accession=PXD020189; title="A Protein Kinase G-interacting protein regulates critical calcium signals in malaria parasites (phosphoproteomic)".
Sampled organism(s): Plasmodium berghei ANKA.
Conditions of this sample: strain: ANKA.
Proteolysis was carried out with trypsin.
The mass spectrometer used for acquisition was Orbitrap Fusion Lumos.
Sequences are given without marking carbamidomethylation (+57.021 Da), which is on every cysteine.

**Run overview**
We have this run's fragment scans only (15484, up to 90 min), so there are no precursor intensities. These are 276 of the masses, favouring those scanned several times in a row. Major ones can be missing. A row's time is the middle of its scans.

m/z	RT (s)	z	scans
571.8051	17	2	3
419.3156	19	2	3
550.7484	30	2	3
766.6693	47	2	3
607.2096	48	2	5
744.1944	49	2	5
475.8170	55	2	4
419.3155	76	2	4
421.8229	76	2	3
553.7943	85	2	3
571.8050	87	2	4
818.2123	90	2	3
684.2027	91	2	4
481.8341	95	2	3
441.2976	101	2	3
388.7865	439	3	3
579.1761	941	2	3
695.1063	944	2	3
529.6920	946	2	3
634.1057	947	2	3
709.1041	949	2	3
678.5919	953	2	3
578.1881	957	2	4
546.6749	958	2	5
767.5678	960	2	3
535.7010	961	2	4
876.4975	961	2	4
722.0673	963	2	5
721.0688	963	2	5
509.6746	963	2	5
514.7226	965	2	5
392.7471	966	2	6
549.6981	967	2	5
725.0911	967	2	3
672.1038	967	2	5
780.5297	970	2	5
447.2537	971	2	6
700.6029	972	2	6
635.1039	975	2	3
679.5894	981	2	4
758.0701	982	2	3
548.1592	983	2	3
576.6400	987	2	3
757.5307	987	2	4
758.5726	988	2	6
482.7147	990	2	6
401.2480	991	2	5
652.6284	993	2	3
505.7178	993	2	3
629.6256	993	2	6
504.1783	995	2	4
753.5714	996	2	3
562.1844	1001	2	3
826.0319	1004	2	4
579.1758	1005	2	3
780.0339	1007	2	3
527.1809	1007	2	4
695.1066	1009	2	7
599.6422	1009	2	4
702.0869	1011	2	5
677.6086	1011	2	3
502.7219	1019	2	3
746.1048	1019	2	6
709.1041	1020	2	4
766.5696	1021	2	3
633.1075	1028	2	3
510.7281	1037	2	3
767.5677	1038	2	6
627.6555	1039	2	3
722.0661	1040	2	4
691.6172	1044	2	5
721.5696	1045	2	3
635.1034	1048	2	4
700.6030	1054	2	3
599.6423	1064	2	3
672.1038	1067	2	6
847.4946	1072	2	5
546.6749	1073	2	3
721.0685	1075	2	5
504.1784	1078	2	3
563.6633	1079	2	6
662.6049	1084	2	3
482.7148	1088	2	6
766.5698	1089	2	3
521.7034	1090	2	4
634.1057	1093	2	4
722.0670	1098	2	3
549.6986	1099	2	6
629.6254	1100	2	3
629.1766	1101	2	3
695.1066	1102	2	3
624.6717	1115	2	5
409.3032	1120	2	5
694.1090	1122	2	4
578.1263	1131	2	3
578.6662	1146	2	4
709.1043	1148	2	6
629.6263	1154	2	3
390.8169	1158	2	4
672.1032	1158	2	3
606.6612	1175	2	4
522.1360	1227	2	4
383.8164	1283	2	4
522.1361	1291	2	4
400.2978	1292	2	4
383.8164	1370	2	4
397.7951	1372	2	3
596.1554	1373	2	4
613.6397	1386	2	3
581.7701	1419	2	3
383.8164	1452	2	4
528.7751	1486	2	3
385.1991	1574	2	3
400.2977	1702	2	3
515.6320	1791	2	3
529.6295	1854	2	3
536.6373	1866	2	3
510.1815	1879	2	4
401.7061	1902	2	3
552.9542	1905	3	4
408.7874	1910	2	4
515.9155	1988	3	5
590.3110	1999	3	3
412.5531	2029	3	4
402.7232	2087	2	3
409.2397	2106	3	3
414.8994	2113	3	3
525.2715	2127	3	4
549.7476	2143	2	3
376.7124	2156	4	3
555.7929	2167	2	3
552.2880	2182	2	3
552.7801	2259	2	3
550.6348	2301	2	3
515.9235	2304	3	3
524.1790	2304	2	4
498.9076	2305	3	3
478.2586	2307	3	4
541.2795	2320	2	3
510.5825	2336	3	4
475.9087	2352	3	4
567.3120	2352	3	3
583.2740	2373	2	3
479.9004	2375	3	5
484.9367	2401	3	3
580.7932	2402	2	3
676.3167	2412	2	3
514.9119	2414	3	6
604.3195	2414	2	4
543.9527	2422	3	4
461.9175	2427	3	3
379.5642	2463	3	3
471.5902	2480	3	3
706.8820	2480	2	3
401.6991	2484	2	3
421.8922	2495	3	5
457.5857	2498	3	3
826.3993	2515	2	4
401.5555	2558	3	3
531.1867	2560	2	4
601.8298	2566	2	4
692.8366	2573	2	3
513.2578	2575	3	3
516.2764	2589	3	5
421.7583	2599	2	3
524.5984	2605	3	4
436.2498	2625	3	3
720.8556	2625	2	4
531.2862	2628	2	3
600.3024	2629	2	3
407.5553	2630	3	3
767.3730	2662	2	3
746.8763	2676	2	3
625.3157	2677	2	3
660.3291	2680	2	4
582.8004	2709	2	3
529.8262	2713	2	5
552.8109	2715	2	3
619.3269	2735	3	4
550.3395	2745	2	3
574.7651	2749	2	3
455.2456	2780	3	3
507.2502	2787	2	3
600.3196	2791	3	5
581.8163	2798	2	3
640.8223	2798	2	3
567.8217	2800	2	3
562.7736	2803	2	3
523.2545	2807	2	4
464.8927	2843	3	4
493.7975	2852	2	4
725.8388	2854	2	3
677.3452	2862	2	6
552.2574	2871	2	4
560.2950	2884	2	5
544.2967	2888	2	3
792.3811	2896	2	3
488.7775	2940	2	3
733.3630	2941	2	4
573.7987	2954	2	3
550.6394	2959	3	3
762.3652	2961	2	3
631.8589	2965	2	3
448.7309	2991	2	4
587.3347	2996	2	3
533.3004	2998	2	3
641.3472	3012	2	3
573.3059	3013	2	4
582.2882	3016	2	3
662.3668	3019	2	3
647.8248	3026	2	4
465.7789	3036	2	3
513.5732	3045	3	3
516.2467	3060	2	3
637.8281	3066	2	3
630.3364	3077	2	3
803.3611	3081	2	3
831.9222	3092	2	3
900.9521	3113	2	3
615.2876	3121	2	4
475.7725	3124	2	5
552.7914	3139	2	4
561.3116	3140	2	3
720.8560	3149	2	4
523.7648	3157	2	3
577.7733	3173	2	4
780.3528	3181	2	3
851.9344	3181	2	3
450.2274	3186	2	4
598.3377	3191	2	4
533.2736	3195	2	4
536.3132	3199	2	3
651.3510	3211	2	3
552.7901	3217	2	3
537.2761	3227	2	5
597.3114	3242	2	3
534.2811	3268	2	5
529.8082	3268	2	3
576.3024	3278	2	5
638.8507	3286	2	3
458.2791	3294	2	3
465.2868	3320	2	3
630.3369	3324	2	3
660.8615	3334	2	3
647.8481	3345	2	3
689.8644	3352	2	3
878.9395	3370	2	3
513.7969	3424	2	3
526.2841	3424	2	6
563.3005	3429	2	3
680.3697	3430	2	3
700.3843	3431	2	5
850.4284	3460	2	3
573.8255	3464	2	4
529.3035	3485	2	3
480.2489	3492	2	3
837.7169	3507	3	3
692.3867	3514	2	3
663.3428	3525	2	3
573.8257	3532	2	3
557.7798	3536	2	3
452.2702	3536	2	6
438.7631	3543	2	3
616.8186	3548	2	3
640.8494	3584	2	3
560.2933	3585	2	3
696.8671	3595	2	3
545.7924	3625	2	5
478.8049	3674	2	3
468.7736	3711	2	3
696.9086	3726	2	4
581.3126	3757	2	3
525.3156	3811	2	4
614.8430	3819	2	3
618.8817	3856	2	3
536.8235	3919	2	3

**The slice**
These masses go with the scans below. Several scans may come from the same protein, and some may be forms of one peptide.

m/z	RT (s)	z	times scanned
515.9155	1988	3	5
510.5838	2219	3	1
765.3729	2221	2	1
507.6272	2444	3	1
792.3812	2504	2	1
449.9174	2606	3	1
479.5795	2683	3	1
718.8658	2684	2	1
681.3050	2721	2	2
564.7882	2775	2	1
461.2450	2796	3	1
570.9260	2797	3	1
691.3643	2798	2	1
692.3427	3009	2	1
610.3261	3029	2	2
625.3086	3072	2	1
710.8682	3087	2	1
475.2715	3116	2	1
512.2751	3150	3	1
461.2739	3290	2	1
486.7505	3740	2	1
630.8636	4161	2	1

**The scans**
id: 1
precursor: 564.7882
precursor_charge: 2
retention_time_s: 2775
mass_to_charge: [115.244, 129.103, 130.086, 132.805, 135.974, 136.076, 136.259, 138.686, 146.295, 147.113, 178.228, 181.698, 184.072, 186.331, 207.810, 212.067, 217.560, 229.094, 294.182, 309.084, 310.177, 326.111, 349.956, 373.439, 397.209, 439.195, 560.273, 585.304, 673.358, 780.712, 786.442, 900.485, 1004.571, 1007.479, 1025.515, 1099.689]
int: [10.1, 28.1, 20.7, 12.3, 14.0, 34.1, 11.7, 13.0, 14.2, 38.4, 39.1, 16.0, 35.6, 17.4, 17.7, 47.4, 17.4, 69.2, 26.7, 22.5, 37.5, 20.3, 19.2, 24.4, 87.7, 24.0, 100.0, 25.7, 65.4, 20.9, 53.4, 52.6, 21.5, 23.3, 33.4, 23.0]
Shortlist:
* NNNLLYSYK - 0.99
Peak labels: y1-H2O 129.103, y1-NH3 130.086, imm(Y) 136.076, y1 147.113, b2-NH3 212.067, b2 229.094, y2 310.177, b3-NH3 326.111, y3 397.209, b4-NH3 439.195, y4 560.273, y5 673.358, y6 786.442, y7 900.485

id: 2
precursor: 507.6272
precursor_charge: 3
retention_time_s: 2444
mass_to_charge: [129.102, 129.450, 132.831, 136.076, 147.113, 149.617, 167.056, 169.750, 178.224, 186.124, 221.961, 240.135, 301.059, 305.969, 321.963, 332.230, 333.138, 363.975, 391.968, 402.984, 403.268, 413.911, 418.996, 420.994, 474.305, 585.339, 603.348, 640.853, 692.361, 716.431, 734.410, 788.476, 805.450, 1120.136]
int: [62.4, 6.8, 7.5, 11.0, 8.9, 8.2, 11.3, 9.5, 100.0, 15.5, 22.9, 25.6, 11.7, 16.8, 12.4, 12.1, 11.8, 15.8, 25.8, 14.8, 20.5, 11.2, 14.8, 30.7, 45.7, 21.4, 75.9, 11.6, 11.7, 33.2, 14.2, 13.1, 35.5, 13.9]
Shortlist: not identified

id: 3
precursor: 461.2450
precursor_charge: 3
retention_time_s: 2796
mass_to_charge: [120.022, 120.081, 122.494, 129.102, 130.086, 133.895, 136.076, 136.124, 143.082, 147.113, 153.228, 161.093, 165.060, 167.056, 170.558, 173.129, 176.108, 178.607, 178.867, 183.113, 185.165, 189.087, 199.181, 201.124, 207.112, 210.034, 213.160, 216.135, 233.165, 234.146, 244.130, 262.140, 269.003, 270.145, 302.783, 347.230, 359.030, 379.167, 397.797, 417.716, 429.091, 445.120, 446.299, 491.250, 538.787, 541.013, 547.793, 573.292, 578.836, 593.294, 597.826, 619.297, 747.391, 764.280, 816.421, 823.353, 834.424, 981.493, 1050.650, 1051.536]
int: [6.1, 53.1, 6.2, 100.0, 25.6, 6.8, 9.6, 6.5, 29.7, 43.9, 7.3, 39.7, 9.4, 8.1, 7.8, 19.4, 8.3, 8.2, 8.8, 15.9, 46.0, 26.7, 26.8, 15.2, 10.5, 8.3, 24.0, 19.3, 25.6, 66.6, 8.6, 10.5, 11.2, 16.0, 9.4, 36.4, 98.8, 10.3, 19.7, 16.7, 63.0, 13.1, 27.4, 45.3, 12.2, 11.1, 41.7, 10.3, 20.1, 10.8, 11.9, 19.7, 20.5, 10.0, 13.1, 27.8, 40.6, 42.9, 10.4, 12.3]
Shortlist:
* STVLFSKDELDK - 0.99
Peak labels: imm(F) 120.081, y1-H2O 129.102, y1-NH3 130.086, y1 147.113, a2 161.093, b2 189.087, y2-H2O 244.130, y2 262.140, b3-H2O 270.145, y7++ 417.716, y8++ 491.250, y9-H2O++ 538.787, y9++ 547.793, y5 619.297, y6 747.391, y7-H2O 816.421, y7 834.424, y8 981.493

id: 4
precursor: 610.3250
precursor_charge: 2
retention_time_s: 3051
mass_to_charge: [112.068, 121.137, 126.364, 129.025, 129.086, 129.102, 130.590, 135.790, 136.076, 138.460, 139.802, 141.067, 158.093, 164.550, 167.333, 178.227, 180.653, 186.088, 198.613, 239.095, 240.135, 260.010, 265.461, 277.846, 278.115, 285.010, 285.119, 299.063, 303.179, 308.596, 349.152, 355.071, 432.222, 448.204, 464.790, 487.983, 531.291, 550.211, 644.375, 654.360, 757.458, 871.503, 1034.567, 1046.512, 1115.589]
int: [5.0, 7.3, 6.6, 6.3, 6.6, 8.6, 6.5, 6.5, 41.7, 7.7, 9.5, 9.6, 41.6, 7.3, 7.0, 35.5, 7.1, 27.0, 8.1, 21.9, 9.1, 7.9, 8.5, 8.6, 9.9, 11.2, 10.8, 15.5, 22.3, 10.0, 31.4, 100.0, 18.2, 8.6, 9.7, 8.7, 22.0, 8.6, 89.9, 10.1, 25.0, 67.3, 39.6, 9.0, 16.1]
Shortlist:
* NAYNILVEQR - 0.99
Peak labels: imm(Y) 136.076, a2 158.093, b2 186.088, int(YN) 278.115, y2 303.179, b3 349.152, y3 432.222, y4 531.291, y5 644.375, y6 757.458, y7 871.503, y8 1034.567

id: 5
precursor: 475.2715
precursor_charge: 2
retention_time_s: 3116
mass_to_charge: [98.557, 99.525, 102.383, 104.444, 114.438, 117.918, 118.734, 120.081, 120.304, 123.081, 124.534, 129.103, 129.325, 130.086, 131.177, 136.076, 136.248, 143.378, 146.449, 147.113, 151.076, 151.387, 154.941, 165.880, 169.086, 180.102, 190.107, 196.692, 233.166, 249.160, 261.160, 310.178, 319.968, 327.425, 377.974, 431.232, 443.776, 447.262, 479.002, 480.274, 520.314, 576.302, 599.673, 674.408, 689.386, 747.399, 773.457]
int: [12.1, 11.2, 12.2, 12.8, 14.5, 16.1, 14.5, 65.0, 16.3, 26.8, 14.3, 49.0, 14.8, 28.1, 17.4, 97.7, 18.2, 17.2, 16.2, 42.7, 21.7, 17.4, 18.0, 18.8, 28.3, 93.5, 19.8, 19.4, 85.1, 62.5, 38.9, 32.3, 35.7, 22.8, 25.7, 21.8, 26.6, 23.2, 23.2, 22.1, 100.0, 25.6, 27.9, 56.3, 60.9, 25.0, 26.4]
Shortlist:
* LFLEVSNK - 0.98
Peak labels: imm(F) 120.081, y1-H2O 129.103, y1-NH3 130.086, y1 147.113, a2 233.166, b2 261.160, y4 447.262, y5 576.302, b6 689.386

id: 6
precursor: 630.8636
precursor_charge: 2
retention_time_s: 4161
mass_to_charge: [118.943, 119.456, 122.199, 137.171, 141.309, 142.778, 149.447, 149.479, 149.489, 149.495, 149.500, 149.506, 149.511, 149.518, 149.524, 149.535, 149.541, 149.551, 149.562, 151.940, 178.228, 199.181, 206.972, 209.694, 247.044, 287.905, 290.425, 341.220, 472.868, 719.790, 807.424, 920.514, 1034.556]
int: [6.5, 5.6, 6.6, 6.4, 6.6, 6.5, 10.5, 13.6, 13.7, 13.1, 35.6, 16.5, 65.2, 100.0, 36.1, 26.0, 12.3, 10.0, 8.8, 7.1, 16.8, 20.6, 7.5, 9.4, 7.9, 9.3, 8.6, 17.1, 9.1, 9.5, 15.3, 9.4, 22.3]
Shortlist:
* IINLVFIGDEK - 0.65
Peak labels: a2 199.181, b3 341.220, y7 807.424, y8 920.514, y9 1034.556

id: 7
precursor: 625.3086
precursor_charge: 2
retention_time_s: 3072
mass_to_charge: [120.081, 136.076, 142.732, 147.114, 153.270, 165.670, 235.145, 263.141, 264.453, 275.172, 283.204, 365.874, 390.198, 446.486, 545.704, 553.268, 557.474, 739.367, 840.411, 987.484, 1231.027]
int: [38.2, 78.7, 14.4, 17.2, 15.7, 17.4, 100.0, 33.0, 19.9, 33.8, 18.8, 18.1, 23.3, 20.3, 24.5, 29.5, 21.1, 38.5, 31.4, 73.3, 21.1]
Shortlist:
* YVFTSVYDQK - 0.99
Peak labels: imm(F) 120.081, imm(Y) 136.076, y1 147.114, a2 235.145, b2 263.141, y2 275.172, y3 390.198, y4 553.268, y6 739.367, y7 840.411, y8 987.484

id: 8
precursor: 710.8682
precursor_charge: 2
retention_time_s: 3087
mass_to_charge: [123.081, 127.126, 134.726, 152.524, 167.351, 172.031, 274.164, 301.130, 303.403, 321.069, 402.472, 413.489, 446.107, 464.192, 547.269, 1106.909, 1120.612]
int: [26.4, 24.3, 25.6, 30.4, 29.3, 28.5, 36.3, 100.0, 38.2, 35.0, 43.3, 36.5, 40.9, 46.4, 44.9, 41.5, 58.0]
Shortlist:
* YHYVSPVPISMK - 0.60
Peak labels: b2 301.130, b3 464.192, y10 1120.612

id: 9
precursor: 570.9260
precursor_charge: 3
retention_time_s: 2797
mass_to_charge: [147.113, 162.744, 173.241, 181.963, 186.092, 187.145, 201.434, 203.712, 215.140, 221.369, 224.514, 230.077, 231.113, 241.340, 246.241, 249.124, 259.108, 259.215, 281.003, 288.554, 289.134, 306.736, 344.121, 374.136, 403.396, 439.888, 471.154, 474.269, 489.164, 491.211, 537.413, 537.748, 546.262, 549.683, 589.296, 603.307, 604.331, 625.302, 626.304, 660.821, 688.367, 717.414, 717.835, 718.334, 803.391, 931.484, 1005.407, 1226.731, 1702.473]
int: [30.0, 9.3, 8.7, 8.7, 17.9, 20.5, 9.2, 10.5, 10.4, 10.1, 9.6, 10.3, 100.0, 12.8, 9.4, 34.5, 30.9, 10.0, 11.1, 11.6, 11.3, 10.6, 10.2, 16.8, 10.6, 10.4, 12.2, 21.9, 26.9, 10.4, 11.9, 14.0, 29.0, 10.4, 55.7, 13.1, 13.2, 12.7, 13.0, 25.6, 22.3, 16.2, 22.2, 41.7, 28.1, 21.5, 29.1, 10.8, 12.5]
Shortlist:
* EFDDLCKDVDNNVK - 0.99
Peak labels: y1 147.113, int(DN) 230.077, a2 249.124, b2-H2O 259.108, int(CK) 289.134, int(DNN) 344.121, b3-H2O 374.136, y4 474.269, b4-H2O 489.164, y9-NH3++ 537.748, y9++ 546.262, y5 589.296, y6 688.367, y12++ 717.835, y7 803.391, y8 931.484, b8-H2O 1005.407

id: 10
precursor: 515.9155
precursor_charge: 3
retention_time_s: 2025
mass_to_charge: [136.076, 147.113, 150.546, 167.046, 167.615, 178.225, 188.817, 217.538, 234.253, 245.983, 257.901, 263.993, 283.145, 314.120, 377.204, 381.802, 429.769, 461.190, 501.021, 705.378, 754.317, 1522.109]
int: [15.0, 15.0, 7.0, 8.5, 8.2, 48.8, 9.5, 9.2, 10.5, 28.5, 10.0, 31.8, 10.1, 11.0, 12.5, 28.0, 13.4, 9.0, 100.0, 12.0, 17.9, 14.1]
Shortlist:
* NHM[Oxidation]NNLTNTITEK - 0.90
Peak labels: y1 147.113, b5++ 314.120, y3 377.204, y6 705.378

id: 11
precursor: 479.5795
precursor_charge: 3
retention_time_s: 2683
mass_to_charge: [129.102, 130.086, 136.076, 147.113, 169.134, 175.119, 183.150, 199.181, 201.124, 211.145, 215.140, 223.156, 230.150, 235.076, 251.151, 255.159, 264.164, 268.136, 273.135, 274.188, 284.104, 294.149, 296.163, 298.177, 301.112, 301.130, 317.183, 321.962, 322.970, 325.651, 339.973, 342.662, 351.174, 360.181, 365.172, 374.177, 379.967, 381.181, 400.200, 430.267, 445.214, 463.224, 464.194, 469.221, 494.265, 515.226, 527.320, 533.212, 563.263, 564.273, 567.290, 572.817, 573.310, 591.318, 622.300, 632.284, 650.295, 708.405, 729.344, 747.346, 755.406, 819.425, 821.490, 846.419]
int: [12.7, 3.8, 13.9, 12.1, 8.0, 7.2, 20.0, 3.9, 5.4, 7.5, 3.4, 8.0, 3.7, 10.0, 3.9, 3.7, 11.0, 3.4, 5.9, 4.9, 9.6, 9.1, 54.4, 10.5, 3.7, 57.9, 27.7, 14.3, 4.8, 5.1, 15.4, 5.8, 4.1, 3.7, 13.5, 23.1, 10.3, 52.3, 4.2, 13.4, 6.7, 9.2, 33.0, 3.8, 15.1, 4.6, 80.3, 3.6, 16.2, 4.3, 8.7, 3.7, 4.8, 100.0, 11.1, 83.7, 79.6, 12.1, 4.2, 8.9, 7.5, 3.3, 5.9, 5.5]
Shortlist:
* YHYVSPVPISM[Oxidation]K - 0.99
Peak labels: y1-H2O 129.102, y1-NH3 130.086, imm(Y) 136.076, y1 147.113, int(PI-CO) 183.150, int(IS) 201.124, int(PI) 211.145, y2-CH4SO 230.150, int(SM[Oxidation]) 235.076, y5-CH4SO++ 264.164, a2 273.135, y2 294.149, y5++ 296.163, int(PIS) 298.177, b2 301.130, y3-CH4SO 317.183, b5++ 325.651, b6-H2O++ 365.172, b6++ 374.177, y3 381.181, int(HYV) 400.200, y4-CH4SO 430.267, int(PISM[Oxidation]) 445.214, b3 464.194, y4 494.265, y5-CH4SO 527.320, b4 563.263, y5-H2O 573.310, y5 591.318, a5 622.300, b5-H2O 632.284, b5 650.295, b6-H2O 729.344, b6 747.346, b7 846.419

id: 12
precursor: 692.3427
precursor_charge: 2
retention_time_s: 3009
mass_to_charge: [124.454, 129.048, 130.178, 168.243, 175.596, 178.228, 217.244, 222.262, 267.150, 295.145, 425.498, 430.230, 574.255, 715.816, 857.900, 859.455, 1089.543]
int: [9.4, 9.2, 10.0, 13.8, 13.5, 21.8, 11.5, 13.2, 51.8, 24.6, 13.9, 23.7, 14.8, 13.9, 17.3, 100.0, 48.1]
Shortlist:
* FFTEPNSTEALK - 0.60
Peak labels: a2 267.150, b2 295.145, y8++ 430.230, y8 859.455, y10 1089.543

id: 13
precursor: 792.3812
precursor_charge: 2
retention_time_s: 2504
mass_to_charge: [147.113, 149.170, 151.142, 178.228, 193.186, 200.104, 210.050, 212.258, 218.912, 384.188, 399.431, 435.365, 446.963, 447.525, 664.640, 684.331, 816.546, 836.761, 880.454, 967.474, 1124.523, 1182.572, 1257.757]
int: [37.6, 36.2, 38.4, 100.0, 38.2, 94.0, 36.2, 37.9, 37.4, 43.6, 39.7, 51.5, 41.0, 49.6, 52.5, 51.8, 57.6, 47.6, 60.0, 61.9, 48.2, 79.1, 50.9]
Shortlist:
* AQTTNTSINDDYIK - 0.90
Peak labels: y1 147.113, b2 200.104, b4-H2O 384.188, y12-NH3++ 684.331, y7 880.454, y8 967.474, y10 1182.572

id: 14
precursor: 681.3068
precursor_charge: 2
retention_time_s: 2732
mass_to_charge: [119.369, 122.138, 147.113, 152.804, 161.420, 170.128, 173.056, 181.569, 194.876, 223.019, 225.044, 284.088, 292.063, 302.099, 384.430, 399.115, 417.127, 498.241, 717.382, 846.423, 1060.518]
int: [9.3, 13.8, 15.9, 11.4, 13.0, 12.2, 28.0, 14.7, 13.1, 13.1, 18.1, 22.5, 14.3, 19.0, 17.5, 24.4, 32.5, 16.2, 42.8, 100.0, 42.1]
Shortlist:
* DGEDVEDEVNIK - 0.99
Peak labels: y1 147.113, b2 173.056, b3-H2O 284.088, b3 302.099, b4-H2O 399.115, b4 417.127, y6 717.382, y7 846.423, y9 1060.518

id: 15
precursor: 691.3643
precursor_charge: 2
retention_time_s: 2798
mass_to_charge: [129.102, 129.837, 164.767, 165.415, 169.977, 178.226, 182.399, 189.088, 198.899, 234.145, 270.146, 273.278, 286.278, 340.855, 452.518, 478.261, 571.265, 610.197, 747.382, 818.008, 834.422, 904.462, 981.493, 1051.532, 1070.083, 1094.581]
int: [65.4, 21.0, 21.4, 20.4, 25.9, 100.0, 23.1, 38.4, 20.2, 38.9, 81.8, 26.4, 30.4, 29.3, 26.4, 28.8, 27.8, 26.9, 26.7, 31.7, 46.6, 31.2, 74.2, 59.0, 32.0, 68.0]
The same neutral mass as scan 3, at another charge and at about the same time. Recurring here: that scan's b2, y7 and y8.
Shortlist:
* STVLFSKDELDK - 0.90
Peak labels: y1-H2O 129.102, b2 189.088, b3-H2O 270.146, y7 834.422, y8 981.493, y9 1094.581

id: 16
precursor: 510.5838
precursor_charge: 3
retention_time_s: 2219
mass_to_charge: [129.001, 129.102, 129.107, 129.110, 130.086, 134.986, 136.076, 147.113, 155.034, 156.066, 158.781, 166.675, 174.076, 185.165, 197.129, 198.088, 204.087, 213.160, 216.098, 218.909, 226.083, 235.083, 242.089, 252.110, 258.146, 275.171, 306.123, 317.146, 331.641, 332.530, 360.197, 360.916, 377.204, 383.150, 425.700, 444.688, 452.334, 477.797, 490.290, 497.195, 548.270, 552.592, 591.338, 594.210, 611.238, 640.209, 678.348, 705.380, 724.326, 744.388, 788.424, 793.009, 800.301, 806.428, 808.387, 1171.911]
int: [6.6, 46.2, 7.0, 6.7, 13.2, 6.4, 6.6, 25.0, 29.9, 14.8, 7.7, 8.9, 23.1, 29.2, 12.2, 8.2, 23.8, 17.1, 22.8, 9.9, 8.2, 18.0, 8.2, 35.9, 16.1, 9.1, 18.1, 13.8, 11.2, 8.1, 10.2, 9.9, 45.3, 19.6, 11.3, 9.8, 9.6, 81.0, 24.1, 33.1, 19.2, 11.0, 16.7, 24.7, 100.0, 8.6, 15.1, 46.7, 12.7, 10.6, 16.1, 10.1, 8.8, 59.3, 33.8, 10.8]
Against scan 10, the neutral mass is about 16.00 Da lighter. Shared peaks include that scan's y1, y3 and y6. Moved by the same mass, divided by the ion's charge: that scan's b5++ to 306.123.
Shortlist:
* NHMNNLTNTITEK - 0.99
Peak labels: y1-H2O 129.102, y1-NH3 130.086, y1 147.113, int(TN-H2O) 198.088, int(TN) 216.098, b2-NH3 235.083, b2 252.110, y2-H2O 258.146, b5++ 306.123, int(TNT) 317.146, y3 377.204, b3 383.150, y4 490.290, b4 497.195, y5 591.338, b5-NH3 594.210, b5 611.238, y6 705.380, b6 724.326, y7-H2O 788.424, y7 806.428

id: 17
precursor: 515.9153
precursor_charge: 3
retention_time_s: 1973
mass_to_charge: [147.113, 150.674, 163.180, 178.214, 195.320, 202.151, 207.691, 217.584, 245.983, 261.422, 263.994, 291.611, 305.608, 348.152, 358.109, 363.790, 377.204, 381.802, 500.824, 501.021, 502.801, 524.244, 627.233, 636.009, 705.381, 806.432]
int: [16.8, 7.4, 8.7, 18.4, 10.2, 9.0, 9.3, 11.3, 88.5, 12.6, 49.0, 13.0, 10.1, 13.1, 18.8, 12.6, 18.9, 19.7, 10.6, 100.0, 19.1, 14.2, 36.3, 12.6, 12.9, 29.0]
Same precursor as scan 10. The peaks in common include that scan's y1, y3 and y6.
Shortlist:
* NHM[Oxidation]NNLTNTITEK - 0.90
Peak labels: y1 147.113, b5-NH3++ 305.608, y3 377.204, b5 627.233, y6 705.381, y7 806.432

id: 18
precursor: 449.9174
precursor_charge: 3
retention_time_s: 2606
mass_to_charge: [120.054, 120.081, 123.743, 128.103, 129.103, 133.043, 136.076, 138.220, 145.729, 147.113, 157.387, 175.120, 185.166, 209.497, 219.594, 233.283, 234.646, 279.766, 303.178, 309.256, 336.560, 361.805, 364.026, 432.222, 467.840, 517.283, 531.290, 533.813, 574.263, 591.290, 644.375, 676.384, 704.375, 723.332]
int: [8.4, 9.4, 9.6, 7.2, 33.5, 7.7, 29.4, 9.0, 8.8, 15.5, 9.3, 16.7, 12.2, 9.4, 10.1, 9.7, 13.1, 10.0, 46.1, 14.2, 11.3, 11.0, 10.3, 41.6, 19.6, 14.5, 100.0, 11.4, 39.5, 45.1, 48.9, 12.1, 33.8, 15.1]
Compared with scan 4, the neutral mass is about 128.09 Da heavier. Shared peaks include that scan's y2, y3, y4 and y5.
Shortlist:
* KNAYNILVEQR - 0.99
Peak labels: imm(Y) 136.076, y1 175.120, y2 303.178, y3 432.222, y4 531.290, b5-NH3 574.263, b5 591.290, y5 644.375, a6 676.384, b6 704.375

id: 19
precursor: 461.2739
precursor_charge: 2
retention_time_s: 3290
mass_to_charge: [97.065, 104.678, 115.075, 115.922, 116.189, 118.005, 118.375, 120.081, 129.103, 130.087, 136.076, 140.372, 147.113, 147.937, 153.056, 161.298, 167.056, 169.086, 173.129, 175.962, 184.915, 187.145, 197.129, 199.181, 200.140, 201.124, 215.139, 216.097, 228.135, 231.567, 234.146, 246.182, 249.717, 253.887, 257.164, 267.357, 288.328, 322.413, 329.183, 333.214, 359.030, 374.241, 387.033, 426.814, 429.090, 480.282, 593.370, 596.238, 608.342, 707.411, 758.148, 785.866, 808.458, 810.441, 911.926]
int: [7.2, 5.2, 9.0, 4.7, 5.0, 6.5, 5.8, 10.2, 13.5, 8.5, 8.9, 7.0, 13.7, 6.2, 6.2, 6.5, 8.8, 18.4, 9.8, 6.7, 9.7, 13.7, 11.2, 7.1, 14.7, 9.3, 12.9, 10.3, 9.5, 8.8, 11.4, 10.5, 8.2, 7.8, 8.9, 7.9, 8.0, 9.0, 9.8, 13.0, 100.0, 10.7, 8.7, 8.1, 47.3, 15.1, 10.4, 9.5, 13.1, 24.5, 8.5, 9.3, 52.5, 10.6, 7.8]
Shortlist:
* ITNIFSVK - 0.99
Peak labels: imm(F) 120.081, y1-H2O 129.103, y1-NH3 130.087, y1 147.113, a2 187.145, b2-H2O 197.129, b2 215.139, y2 246.182, b3 329.183, y3 333.214, y4 480.282, y5 593.370, y6 707.411, y7 808.458

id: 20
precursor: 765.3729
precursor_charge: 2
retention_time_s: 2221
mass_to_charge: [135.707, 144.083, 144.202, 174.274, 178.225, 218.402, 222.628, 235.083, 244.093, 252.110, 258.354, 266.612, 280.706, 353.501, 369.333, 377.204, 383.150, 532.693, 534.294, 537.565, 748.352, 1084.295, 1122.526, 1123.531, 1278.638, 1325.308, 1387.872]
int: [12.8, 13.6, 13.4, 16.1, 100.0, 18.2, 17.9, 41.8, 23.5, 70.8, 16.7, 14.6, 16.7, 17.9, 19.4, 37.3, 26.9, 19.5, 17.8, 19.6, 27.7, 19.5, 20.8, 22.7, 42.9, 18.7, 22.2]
The same neutral mass as scan 16, at another charge and at about the same time. Recurring here: scan 16's b2, b3 and y3.
Shortlist:
* NHMNNLTNTITEK - 0.90
Peak labels: b2-NH3 235.083, b2 252.110, y3 377.204, b3 383.150, y11 1278.638

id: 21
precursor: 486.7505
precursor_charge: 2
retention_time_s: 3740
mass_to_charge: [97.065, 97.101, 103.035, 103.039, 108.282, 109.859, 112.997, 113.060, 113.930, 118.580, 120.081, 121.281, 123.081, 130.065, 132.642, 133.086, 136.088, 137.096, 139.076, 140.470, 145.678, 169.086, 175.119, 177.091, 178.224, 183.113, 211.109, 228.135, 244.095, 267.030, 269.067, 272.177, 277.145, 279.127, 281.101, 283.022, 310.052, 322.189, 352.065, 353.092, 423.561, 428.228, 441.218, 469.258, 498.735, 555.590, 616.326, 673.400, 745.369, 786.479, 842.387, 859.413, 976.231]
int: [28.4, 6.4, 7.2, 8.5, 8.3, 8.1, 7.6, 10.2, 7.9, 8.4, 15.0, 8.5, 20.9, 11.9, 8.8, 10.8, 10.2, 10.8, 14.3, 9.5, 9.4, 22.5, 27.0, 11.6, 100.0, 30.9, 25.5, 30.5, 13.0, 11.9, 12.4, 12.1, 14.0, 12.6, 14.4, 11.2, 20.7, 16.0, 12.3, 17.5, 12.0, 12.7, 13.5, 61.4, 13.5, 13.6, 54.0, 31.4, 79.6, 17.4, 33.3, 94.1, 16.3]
Shortlist:
* LNEFFFR - 0.99
Peak labels: imm(F) 120.081, y1 175.119, b2-NH3 211.109, b2 228.135, y2 322.189, y3 469.258, y4 616.326, y5 745.369, y6-NH3 842.387, y6 859.413

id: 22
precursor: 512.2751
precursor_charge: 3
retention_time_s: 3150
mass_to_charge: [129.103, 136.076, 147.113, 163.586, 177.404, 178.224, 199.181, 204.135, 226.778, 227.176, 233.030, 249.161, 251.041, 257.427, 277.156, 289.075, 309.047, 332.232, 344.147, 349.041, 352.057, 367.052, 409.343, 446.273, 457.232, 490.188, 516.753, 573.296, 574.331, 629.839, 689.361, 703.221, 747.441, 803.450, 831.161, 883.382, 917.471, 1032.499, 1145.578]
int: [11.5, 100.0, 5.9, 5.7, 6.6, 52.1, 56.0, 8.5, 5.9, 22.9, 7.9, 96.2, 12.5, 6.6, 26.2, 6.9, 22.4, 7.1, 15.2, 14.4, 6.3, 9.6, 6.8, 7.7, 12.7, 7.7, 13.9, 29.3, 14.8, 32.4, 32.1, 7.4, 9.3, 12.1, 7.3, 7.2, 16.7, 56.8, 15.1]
Shortlist:
* YIILDDIDQNKGK - 0.99
Peak labels: y1-H2O 129.103, imm(Y) 136.076, y1 147.113, int(II-CO) 199.181, y2 204.135, int(II) 227.176, a2 249.161, b2 277.156, y3 332.232, int(LDD) 344.147, y4 446.273, int(ILDD) 457.232, y9++ 516.753, y10++ 573.296, y5 574.331, y11++ 629.839, y6 689.361, y8 917.471, y9 1032.499, y10 1145.578

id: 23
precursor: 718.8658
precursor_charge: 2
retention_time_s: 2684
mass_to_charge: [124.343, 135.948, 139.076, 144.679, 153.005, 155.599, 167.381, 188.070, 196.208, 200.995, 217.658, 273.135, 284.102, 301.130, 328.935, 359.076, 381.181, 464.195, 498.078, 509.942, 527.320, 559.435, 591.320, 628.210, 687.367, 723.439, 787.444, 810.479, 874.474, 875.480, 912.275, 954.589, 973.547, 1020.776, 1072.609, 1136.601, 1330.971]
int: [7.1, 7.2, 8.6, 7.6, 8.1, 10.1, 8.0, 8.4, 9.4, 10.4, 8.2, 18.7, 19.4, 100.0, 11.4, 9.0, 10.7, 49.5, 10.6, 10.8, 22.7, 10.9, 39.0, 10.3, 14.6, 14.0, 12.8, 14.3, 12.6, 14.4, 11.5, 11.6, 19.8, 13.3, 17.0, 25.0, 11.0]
The same neutral mass as scan 11, in a different charge state and at about the same time. Shared peaks include scan 11's b2, b3, y3 and y5.
Shortlist:
* YHYVSPVPISM[Oxidation]K - 0.99
Peak labels: a2 273.135, b2 301.130, y3 381.181, b3 464.195, y5-CH4SO 527.320, y5 591.320, y7-CH4SO 723.439, y7 787.444, y8-CH4SO 810.479, y8 874.474, y9 973.547, y10-CH4SO 1072.609, y10 1136.601

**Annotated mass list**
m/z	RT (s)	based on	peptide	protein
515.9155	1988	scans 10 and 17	NHM[Oxidation]NNLTNTITEK	ATP-dependent 6-phosphofructokinase, putative (A0A509AK36)
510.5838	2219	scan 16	NHMNNLTNTITEK	ATP-dependent 6-phosphofructokinase, putative (A0A509AK36)
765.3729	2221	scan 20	NHMNNLTNTITEK	ATP-dependent 6-phosphofructokinase, putative (A0A509AK36)
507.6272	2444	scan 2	unknown	-
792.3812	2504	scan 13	AQTTNTSINDDYIK	Translocon component PTEX150 (A0A509AMM9)
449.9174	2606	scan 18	KNAYNILVEQR	Translocon component PTEX150 (A0A509AMM9)
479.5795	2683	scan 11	YHYVSPVPISM[Oxidation]K	ATP-dependent 6-phosphofructokinase, putative (A0A509AK36)
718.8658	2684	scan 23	YHYVSPVPISM[Oxidation]K	ATP-dependent 6-phosphofructokinase, putative (A0A509AK36)
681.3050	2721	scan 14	DGEDVEDEVNIK	Translocon component PTEX150 (A0A509AMM9)
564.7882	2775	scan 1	NNNLLYSYK	ATP-dependent 6-phosphofructokinase, putative (A0A509AK36)
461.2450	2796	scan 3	STVLFSKDELDK	Translocon component PTEX150 (A0A509AMM9)
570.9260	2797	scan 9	EFDDLCKDVDNNVK	ATP-dependent 6-phosphofructokinase, putative (A0A509AK36)
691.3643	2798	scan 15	STVLFSKDELDK	Translocon component PTEX150 (A0A509AMM9)
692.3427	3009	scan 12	FFTEPNSTEALK (uncertain)	Replication protein A1, large subunit, putative (A0A509AKJ9), if the peptide is right
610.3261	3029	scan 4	NAYNILVEQR	Translocon component PTEX150 (A0A509AMM9)
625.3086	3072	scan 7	YVFTSVYDQK	Translocon component PTEX150 (A0A509AMM9)
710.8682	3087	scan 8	YHYVSPVPISMK (uncertain)	ATP-dependent 6-phosphofructokinase, putative (A0A509AK36), if the peptide is right
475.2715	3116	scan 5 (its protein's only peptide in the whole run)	LFLEVSNK	Trs120/TRAPPC9 first Ig-like domain-containing protein (A0A509AJQ9) (rests on one peptide)
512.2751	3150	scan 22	YIILDDIDQNKGK	Translocon component PTEX150 (A0A509AMM9)
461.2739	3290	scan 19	ITNIFSVK	Uncharacterized protein (A0A509AK91)
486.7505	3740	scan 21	LNEFFFR	Replication protein A1, large subunit, putative (A0A509AKJ9)
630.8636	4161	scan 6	IINLVFIGDEK (uncertain)	ATP-dependent 6-phosphofructokinase, putative (A0A509AK36), if the peptide is right

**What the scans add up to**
- Scans 1, 9, 10, 11, 16, 17, 20 and 23: 4 peptides of ATP-dependent 6-phosphofructokinase, putative (PBANKA_0919900, A0A509AK36). These scans cover residues 1121-1134, 1211-1232 and 1325-1336 of its 1377 residues. Scans 6 and 8 may belong here too.
- Scans 3, 4, 7, 13, 14, 15, 18 and 22: 7 peptides of Translocon component PTEX150 (PBANKA_1008500, A0A509AMM9). These scans cover residues 573-585, 591-602, 733-742, 796-806, 820-833 and 843-854 of its 919 residues.